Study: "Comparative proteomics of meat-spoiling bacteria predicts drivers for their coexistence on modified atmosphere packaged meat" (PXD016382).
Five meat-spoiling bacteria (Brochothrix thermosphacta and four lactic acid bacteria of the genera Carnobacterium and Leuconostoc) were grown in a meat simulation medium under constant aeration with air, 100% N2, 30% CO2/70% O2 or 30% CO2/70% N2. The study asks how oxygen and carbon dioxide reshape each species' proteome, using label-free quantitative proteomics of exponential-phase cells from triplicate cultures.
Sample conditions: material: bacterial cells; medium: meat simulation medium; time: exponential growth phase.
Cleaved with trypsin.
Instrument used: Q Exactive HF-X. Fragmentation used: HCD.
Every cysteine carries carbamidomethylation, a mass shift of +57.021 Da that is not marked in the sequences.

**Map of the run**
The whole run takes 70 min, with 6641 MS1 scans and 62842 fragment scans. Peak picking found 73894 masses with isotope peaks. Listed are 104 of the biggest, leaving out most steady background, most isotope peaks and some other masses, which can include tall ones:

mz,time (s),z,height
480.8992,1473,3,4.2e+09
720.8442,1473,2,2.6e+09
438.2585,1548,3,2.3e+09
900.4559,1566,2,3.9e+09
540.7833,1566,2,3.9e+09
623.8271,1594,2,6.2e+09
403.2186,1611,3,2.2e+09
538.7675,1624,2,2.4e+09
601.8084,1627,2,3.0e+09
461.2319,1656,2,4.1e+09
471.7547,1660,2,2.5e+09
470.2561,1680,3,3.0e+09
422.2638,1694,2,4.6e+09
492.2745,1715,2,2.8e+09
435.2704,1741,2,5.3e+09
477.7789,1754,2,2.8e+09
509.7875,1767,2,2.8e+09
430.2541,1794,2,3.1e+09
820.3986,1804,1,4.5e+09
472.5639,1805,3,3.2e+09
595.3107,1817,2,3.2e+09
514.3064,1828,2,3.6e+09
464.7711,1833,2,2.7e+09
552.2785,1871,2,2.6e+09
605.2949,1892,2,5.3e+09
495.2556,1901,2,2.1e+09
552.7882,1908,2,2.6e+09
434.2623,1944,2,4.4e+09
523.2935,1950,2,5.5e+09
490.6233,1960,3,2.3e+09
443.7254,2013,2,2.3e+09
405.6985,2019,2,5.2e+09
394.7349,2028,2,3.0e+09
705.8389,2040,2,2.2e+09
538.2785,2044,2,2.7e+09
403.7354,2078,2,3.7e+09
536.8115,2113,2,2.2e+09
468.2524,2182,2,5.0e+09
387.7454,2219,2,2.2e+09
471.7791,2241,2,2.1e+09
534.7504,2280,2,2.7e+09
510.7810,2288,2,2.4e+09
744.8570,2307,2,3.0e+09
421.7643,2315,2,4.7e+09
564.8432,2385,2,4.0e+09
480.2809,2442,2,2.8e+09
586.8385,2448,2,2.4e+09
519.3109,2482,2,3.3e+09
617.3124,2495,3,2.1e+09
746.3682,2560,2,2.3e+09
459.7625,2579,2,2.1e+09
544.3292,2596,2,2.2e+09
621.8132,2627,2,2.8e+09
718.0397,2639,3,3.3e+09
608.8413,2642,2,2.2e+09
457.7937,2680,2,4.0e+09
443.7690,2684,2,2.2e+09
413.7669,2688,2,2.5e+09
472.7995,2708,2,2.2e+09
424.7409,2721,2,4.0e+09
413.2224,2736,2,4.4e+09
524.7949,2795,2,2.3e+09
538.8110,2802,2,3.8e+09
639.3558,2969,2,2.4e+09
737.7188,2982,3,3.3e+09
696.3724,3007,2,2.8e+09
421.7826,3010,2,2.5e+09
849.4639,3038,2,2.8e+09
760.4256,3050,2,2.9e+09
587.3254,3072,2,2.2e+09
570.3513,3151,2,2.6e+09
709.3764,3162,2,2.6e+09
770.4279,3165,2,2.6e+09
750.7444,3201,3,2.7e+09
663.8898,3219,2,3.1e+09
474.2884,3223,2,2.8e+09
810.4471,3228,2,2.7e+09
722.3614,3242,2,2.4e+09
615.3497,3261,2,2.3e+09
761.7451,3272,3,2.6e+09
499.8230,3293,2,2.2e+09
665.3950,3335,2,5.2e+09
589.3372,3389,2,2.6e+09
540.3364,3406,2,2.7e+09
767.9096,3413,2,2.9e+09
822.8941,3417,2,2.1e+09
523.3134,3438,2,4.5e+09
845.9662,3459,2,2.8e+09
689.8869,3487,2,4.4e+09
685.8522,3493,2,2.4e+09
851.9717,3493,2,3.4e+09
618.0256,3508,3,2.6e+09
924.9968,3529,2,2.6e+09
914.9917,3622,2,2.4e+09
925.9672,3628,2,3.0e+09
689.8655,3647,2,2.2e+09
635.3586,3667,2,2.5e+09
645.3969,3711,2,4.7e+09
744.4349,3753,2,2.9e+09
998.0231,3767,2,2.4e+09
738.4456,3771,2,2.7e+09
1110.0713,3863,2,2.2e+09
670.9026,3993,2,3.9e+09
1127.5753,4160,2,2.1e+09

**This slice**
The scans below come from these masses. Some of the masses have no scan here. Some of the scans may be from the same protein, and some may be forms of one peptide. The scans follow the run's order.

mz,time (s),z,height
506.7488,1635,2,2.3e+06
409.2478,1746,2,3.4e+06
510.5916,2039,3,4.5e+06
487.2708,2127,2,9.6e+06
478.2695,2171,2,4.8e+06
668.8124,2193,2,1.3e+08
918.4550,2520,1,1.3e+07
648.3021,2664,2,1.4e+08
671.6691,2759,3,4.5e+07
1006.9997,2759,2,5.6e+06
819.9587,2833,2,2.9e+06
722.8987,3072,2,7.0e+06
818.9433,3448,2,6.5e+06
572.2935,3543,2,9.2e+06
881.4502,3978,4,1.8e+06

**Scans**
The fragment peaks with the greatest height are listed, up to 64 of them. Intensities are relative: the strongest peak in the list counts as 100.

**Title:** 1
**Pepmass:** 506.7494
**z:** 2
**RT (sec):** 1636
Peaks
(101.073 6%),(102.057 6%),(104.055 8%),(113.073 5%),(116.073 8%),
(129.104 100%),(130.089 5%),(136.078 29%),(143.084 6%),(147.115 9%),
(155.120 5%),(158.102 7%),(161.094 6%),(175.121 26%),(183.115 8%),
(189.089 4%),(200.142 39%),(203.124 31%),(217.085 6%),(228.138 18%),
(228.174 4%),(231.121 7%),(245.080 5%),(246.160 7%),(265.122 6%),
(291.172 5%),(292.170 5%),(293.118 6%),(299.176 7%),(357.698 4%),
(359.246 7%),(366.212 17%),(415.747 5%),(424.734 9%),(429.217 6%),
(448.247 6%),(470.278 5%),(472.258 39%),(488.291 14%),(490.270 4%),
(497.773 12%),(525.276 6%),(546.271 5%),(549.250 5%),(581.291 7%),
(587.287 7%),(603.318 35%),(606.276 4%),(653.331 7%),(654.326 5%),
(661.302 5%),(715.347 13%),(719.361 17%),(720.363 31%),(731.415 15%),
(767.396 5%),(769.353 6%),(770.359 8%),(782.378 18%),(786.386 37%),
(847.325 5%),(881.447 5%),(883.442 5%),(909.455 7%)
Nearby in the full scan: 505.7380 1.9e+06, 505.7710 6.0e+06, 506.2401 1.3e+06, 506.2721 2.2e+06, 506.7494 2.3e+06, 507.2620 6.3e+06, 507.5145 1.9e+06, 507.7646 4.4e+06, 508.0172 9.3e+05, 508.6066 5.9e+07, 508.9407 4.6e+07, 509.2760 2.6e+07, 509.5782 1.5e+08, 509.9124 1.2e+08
Fragment matches: [(101.073, "Imm-Q"), (102.057, "Imm-E"), (104.055, "Imm-M"), (129.104, "y1-H2O"), (130.089, "y1-NH3"), (136.078, "Imm-Y"), (147.115, "y1"), (203.124, "a2"), (231.121, "b2"), (291.172, "y3"), (653.331, "y6"), (782.378, "y7"), (881.447, "y8")]
Top candidate: MVEAYQSGK, 80%

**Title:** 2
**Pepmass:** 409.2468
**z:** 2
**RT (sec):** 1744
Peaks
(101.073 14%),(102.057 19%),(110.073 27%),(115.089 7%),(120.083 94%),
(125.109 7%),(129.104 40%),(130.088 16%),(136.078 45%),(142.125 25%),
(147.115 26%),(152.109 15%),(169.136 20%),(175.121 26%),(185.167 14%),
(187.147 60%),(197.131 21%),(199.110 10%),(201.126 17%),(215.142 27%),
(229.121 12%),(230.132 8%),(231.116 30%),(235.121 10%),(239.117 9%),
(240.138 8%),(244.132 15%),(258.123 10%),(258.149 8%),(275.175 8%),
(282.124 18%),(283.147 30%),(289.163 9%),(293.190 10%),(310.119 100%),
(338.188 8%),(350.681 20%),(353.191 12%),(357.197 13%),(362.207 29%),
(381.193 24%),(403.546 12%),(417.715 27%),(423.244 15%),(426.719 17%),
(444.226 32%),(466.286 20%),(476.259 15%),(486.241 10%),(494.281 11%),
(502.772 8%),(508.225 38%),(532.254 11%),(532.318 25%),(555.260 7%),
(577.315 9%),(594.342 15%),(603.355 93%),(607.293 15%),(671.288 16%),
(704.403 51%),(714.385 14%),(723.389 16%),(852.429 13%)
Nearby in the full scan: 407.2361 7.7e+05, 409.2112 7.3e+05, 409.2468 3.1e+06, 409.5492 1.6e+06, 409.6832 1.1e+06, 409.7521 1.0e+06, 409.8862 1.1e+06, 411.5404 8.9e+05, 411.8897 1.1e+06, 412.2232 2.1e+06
Fragment matches: [(101.073, "Imm-Q"), (129.104, "y1-H2O"), (130.088, "y1-NH3"), (147.115, "y1"), (187.147, "a2"), (197.131, "b2-H2O"), (215.142, "b2"), (258.149, "y2-NH3"), (275.175, "y2"), (362.207, "y3"), (532.318, "y5"), (603.355, "y6"), (704.403, "y7")]
Top candidate: LTAGLSQK, 99%

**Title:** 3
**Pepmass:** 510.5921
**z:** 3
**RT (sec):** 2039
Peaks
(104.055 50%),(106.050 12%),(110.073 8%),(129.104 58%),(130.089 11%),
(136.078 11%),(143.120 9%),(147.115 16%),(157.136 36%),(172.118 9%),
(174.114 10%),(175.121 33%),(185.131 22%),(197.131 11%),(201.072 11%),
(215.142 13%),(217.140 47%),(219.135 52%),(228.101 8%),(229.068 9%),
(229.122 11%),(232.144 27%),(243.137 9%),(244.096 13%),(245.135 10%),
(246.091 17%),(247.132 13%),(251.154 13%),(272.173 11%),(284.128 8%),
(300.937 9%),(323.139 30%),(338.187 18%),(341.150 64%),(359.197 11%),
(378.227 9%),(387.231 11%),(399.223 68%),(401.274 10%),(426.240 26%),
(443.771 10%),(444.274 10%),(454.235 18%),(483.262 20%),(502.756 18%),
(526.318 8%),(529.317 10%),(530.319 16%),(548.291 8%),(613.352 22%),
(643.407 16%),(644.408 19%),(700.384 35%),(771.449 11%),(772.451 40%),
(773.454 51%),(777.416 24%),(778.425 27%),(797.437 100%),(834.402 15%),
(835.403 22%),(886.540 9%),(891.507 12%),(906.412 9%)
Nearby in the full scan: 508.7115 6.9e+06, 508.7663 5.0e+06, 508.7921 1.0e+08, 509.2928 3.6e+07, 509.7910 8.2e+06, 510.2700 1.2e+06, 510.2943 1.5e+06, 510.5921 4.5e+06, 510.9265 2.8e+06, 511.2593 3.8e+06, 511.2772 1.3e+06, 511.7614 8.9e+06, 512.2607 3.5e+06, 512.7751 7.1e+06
Fragment matches: [(104.055, "Imm-M"), (110.073, "Imm-H"), (175.121, "y1"), (229.068, "b2-NH3"), (246.091, "b2"), (359.197, "internal STGL"), (399.223, "y7++"), (526.318, "y4"), (613.352, "y5"), (700.384, "y6"), (797.437, "y7")]
Top candidate: MNESTGLPSSTIHR, 90%

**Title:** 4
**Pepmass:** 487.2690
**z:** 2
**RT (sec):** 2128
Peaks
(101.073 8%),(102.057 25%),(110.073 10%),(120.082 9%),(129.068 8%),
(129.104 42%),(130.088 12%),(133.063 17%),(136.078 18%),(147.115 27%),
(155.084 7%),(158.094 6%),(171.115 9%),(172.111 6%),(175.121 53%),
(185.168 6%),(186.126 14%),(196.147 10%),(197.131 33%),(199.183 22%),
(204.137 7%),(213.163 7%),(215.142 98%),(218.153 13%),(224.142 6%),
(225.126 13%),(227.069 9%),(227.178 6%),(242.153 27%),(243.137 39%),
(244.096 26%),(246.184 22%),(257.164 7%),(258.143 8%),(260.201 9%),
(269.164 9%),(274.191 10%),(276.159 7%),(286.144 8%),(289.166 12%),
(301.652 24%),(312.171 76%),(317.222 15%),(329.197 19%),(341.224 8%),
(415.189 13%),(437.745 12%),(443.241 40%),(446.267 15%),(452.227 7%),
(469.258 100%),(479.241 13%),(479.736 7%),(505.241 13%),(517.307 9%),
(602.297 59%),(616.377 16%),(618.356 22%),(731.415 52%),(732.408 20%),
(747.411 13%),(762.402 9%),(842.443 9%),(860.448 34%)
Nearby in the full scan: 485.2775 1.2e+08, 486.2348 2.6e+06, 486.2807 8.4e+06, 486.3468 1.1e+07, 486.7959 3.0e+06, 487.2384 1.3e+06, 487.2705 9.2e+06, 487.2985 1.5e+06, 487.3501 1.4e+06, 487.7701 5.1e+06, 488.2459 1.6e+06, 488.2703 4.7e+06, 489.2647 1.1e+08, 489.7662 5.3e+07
Fragment matches: [(102.057, "Imm-E"), (129.104, "y1-H2O"), (130.088, "y1-NH3"), (147.115, "y1"), (215.142, "a2"), (218.153, "y2"), (225.126, "b2-H2O"), (243.137, "b2"), (286.144, "internal DGI"), (317.222, "y3"), (415.189, "b4"), (446.267, "y4"), (616.377, "y6"), (842.443, "y8-H2O"), (860.448, "y8")]
Top candidate: IEDGIEVAK, 99%

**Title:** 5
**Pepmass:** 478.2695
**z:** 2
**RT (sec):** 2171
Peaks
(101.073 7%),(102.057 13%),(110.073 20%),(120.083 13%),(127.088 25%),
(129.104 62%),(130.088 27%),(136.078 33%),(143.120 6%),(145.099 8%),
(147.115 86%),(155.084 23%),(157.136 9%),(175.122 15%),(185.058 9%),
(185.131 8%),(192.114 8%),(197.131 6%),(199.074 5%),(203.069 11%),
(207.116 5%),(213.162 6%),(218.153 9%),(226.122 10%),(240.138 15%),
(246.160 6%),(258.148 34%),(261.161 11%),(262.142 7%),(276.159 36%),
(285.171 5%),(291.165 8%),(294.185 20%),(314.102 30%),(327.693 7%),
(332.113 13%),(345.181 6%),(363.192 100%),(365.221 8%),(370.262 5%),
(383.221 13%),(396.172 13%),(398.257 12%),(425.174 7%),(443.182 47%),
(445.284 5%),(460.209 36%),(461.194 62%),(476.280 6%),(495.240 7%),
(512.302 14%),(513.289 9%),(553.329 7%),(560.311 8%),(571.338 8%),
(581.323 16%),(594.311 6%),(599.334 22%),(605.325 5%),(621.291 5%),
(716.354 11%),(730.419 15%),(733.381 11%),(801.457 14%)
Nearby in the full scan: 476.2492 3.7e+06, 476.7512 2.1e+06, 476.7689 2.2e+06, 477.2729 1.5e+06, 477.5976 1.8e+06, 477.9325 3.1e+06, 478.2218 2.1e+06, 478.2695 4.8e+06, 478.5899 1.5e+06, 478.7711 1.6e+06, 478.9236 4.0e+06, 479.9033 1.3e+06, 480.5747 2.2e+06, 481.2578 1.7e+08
Fragment matches: [(127.088, "a2"), (129.104, "y1-H2O"), (130.088, "y1-NH3"), (147.115, "y1"), (155.084, "b2"), (226.122, "b3"), (261.161, "y2"), (445.284, "y4"), (560.311, "y5"), (730.419, "y7"), (801.457, "y8")]
Top candidate: GPAGIDALNK, 99%

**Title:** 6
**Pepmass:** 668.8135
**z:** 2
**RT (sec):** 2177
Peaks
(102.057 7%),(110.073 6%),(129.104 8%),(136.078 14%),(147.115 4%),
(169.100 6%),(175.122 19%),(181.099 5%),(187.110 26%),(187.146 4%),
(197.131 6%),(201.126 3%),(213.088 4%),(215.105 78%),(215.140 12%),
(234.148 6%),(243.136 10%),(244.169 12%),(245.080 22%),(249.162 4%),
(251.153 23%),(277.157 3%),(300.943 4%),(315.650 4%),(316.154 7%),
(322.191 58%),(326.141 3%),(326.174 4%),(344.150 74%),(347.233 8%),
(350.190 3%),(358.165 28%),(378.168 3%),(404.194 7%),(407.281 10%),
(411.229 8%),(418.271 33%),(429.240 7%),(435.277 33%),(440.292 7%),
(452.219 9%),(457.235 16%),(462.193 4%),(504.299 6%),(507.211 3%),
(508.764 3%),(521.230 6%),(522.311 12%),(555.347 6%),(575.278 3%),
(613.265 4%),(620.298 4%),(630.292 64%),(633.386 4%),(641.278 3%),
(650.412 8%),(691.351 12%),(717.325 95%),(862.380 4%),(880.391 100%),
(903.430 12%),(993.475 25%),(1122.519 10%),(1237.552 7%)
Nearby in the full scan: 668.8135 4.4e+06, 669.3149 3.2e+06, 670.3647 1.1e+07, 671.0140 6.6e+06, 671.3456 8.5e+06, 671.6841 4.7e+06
Fragment matches: [(102.057, "Imm-E"), (136.078, "Imm-Y"), (175.122, "y1"), (187.110, "a2"), (215.105, "b2"), (215.140, "internal EL-CO"), (243.136, "internal EL"), (245.080, "internal DE"), (249.162, "internal LY-CO"), (277.157, "internal LY"), (315.650, "y5++"), (316.154, "a3"), (326.141, "b3-H2O"), (344.150, "b3"), (358.165, "internal DEL"), (404.194, "y3"), (429.240, "a4"), (457.235, "b4"), (521.230, "internal DELY"), (613.265, "y5-NH3"), (620.298, "b5"), (630.292, "y5"), (717.325, "y6"), (862.380, "y7-H2O"), (880.391, "y7"), (993.475, "y8"), (1122.519, "y9"), (1237.552, "y10")]
Top candidate: VDELYSPENDR, 99%

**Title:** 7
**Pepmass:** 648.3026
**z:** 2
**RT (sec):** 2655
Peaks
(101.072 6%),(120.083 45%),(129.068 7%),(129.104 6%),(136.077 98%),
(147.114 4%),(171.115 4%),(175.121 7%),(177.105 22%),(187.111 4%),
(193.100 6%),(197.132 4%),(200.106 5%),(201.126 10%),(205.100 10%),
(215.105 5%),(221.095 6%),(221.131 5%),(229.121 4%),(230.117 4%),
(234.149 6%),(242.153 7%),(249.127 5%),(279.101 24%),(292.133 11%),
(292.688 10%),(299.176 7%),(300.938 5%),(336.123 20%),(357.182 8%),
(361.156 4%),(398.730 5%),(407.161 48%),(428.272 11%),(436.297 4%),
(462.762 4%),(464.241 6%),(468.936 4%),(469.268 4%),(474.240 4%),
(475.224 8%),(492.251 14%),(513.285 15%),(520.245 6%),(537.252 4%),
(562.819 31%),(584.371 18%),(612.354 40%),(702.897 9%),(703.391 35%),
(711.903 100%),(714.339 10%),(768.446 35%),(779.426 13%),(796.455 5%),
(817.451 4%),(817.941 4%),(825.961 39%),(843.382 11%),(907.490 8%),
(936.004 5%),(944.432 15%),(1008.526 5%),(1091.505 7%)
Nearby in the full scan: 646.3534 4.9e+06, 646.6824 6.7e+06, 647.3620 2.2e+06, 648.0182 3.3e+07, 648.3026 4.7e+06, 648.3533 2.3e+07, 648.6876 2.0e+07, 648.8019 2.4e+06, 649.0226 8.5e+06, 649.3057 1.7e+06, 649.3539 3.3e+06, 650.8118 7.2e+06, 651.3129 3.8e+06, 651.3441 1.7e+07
Fragment matches: [(120.083, "Imm-F"), (129.104, "y1-H2O"), (136.077, "Imm-Y"), (147.114, "y1"), (177.105, "a2"), (205.100, "b2"), (234.149, "y2"), (464.241, "y4"), (537.252, "y9-H2O++"), (714.339, "y6"), (843.382, "y7"), (944.432, "y8"), (1091.505, "y9")]
Top candidate: GFFTESYTESK, 99%
Apparently also in the isolation window: AGYDIQAVVTQPDRPVGR, 3+, precursor 648.02. Ions: b2 129.068, y1 175.121, b3 292.133, b4 407.161, b5 520.245, y5 584.371, y7 796.455

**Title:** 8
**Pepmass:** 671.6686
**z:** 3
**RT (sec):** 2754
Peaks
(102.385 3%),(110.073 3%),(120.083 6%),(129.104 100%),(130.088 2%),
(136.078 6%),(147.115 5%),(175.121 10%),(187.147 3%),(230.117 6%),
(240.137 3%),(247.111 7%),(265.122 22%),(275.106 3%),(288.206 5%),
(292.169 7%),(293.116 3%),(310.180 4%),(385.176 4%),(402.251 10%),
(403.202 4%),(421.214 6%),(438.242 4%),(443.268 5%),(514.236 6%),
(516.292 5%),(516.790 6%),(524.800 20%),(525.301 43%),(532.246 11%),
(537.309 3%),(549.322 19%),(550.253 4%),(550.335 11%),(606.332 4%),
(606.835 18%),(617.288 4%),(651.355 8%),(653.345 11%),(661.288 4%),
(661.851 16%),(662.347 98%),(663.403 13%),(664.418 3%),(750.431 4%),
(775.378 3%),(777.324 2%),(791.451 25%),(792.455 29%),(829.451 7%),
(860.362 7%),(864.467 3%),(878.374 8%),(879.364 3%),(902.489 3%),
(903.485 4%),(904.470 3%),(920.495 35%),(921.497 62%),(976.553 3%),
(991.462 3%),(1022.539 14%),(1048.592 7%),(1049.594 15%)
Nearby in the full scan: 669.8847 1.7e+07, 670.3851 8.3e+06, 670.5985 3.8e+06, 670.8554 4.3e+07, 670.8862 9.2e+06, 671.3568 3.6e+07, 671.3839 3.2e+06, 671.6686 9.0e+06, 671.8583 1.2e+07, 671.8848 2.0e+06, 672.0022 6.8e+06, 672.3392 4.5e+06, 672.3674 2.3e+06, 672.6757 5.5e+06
Fragment matches: [(110.073, "Imm-H"), (120.083, "Imm-F"), (129.104, "y1-H2O"), (130.088, "y1-NH3"), (136.078, "Imm-Y"), (147.115, "y1"), (292.169, "y2-H2O"), (310.180, "y2"), (421.214, "y3-NH3"), (438.242, "y3"), (537.309, "y4"), (617.288, "b6"), (651.355, "y5"), (750.431, "y6"), (777.324, "b7"), (860.362, "b8-H2O"), (864.467, "y7"), (878.374, "b8"), (904.470, "y8-NH3"), (921.497, "y8"), (991.462, "b9"), (1022.539, "y9")]
Top candidate: GFAHGFCTITGNVNVQYK, 99%
Apparently also in the isolation window: EYKEELFNLR, 2+, precursor 670.85. Ions: y1 175.121, y2 288.206, b2 293.116, y3 402.251, y4 549.322, y6 791.451, y7 920.495, y8 1048.592

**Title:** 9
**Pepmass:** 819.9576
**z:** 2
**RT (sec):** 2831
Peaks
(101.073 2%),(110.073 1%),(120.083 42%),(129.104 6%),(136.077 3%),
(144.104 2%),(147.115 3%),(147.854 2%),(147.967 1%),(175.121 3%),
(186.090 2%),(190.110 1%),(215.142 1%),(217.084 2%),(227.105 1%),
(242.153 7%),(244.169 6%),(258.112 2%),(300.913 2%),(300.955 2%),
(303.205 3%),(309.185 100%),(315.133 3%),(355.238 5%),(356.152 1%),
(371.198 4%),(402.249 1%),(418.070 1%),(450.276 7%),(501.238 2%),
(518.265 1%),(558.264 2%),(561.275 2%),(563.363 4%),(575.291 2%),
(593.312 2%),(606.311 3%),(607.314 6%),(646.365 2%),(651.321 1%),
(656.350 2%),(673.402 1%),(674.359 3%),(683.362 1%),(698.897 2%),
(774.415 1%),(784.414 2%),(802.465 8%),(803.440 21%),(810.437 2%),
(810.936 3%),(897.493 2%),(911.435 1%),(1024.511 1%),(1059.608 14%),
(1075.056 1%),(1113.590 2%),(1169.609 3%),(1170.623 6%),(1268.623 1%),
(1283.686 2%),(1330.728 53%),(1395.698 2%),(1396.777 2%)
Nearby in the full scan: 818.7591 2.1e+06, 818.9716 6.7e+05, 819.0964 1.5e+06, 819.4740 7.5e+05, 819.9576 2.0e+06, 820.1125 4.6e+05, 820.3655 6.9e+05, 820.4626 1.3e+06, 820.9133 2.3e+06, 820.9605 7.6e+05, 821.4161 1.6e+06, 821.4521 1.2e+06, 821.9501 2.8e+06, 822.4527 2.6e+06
Fragment matches: nothing assigned
Top candidate: unidentified

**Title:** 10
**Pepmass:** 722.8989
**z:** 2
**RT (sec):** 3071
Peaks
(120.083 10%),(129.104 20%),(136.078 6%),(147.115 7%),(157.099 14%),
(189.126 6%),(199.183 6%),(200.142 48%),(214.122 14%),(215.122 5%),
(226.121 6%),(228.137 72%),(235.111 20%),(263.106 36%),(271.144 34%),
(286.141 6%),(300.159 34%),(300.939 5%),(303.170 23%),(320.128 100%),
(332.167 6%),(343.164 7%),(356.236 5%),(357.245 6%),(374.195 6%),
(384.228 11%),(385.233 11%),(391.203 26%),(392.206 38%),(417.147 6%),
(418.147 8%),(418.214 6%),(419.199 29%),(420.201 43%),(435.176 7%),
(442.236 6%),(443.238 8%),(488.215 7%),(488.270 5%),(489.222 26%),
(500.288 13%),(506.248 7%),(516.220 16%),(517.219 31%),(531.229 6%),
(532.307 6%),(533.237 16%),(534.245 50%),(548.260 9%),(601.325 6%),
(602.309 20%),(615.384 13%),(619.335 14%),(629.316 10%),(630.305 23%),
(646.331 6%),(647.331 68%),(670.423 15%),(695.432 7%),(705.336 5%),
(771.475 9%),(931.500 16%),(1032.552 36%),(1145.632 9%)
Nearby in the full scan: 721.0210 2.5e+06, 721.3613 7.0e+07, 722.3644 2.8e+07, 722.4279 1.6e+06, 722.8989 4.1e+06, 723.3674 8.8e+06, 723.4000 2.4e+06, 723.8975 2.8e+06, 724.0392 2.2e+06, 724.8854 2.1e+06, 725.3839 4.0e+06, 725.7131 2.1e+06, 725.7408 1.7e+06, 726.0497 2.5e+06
Fragment matches: [(129.104, "y1-H2O"), (147.115, "y1"), (200.142, "y2-H2O"), (300.159, "b3"), (670.423, "y6"), (771.475, "y7"), (931.500, "y8"), (1032.552, "y9"), (1145.632, "y10")]
Top candidate: ADIITCTPEILAK, 90%

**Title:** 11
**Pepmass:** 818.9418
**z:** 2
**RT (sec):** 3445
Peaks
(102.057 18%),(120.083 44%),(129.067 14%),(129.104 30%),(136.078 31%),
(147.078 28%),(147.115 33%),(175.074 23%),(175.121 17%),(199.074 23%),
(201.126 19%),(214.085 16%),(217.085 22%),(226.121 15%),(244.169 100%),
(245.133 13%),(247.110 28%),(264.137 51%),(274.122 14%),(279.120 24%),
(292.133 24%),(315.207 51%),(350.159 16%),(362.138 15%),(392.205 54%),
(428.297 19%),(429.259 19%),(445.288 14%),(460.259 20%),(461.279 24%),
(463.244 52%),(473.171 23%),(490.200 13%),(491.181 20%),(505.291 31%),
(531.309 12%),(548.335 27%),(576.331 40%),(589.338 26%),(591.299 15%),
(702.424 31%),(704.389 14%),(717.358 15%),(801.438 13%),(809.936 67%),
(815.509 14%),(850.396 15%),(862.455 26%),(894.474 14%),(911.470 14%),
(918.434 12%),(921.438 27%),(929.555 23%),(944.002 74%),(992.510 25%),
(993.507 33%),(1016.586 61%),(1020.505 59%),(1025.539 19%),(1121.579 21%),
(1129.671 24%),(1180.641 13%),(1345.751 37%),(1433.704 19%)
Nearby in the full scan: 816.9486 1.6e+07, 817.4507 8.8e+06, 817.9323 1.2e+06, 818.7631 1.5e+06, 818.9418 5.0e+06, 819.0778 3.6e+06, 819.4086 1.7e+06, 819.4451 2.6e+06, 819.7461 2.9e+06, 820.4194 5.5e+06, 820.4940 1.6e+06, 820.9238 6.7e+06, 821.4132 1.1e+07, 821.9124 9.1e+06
Fragment matches: [(102.057, "Imm-E"), (129.104, "y1-H2O"), (136.078, "Imm-Y"), (147.115, "y1"), (264.137, "a2"), (274.122, "b2-H2O"), (292.133, "b2"), (362.138, "b3-NH3"), (461.279, "y4"), (490.200, "b4-H2O"), (491.181, "b4-NH3"), (589.338, "y5"), (702.424, "y6"), (809.936, "parent-H2O++"), (815.509, "y7"), (918.434, "b8-NH3"), (929.555, "y8"), (1016.586, "y9"), (1129.671, "y10"), (1345.751, "y12")]
Top candidate: QYSELSNLLQNSLK, 99%

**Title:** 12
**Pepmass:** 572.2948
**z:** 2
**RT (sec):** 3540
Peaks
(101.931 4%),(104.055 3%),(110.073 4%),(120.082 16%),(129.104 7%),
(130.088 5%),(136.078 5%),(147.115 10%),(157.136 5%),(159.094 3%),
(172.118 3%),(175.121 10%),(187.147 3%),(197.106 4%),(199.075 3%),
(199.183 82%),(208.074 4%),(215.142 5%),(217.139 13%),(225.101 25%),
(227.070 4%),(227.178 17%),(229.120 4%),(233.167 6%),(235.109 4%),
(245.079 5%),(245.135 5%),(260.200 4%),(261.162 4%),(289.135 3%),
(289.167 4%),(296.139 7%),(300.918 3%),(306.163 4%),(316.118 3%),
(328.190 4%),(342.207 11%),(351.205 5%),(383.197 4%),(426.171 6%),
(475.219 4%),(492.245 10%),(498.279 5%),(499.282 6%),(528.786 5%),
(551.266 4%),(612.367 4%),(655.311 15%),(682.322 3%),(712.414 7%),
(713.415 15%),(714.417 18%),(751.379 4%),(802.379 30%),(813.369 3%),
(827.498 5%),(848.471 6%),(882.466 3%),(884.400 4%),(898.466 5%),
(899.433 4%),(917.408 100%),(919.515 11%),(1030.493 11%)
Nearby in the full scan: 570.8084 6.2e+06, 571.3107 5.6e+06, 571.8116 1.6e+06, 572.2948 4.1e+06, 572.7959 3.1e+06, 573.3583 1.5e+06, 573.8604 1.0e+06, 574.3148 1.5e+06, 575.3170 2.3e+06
Fragment matches: [(104.055, "Imm-M"), (120.082, "Imm-F"), (136.078, "Imm-Y"), (159.094, "Imm-W"), (175.121, "y1"), (199.183, "a2"), (227.178, "b2"), (229.120, "internal ID"), (289.135, "y2-NH3"), (306.163, "y2"), (342.207, "b3"), (426.171, "internal DFY"), (475.219, "y3-NH3"), (492.245, "y3"), (655.311, "y4"), (802.379, "y5"), (917.408, "y6"), (1030.493, "y7")]
Top candidate: LIDFYWMR, 99%
Apparently also in the isolation window: EDAITLFGFK, 2+, precursor 570.81. Ions: y1 147.115, b2 245.079, b3 316.118, y3 351.205, y4 498.279, y6 712.414

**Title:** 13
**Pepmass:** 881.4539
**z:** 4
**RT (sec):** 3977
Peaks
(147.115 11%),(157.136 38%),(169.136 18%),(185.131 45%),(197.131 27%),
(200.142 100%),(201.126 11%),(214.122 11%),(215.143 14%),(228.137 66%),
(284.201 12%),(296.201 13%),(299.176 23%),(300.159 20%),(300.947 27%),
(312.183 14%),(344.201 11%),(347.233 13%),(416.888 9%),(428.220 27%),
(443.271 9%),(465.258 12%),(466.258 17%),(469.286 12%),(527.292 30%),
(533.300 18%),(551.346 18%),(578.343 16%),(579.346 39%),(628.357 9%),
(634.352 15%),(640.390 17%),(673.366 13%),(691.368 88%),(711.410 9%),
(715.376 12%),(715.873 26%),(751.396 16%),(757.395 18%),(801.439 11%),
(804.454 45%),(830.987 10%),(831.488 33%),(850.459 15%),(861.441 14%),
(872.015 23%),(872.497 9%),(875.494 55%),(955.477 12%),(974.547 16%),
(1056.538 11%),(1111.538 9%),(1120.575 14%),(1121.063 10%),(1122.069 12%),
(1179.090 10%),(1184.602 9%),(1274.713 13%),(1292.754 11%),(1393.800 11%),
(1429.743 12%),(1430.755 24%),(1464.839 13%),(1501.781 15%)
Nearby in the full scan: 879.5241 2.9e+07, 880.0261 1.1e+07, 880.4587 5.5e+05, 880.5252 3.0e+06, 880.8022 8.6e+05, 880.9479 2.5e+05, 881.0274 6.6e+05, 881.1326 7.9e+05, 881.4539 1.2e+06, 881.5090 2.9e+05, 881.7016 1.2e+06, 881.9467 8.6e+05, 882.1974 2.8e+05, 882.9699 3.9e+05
Fragment matches: nothing assigned
Top candidate: unassigned

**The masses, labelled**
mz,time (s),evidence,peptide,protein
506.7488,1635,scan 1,MVEAYQSGK (uncertain),"Transaldolase (A0AAW9JPX3), if the peptide is right"
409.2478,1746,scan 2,LTAGLSQK,Helix-turn-helix transcriptional regulator (A0AAW9K001)
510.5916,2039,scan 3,MNESTGLPSSTIHR,recD2
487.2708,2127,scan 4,IEDGIEVAK,Helix-turn-helix transcriptional regulator (A0AAW9K001)
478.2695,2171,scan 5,GPAGIDALNK,recD2
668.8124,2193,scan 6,VDELYSPENDR,rfbC
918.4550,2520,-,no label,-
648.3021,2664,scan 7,GFFTESYTESK,rfbC
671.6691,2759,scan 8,GFAHGFCTITGNVNVQYK,rfbC
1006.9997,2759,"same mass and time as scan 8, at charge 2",GFAHGFCTITGNVNVQYK,rfbC
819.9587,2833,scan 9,no label,-
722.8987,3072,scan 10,ADIITCTPEILAK,Transaldolase (A0AAW9JPX3)
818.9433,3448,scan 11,QYSELSNLLQNSLK,Uncharacterized protein (A0AAW9K102)
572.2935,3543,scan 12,LIDFYWMR,Uncharacterized protein (A0AAW9K102)
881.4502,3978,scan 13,no label,-

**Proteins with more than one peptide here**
- Scans 2 and 4: 2 peptides of Helix-turn-helix transcriptional regulator (RAK27_04365, A0AAW9K001). These scans cover residues 13-20 and 192-200 of its 297 residues.
- Scans 3 and 5: 2 peptides of ATP-dependent RecD2 DNA helicase (recD2, A0AAW9KAV6). These scans cover residues 415-428 and 585-594 of its 844 residues.
- Scans 6, 7 and 8: 3 peptides of dTDP-4-dehydrorhamnose 3,5-epimerase (rfbC, A0AAW9JQP2). These scans cover residues 24-34 and 116-144 of its 186 residues.
- Scans 11 and 12: 2 peptides of Uncharacterized protein (RAK27_07715, A0AAW9K102). These scans cover residues 22-29 and 86-99 of its 99 residues.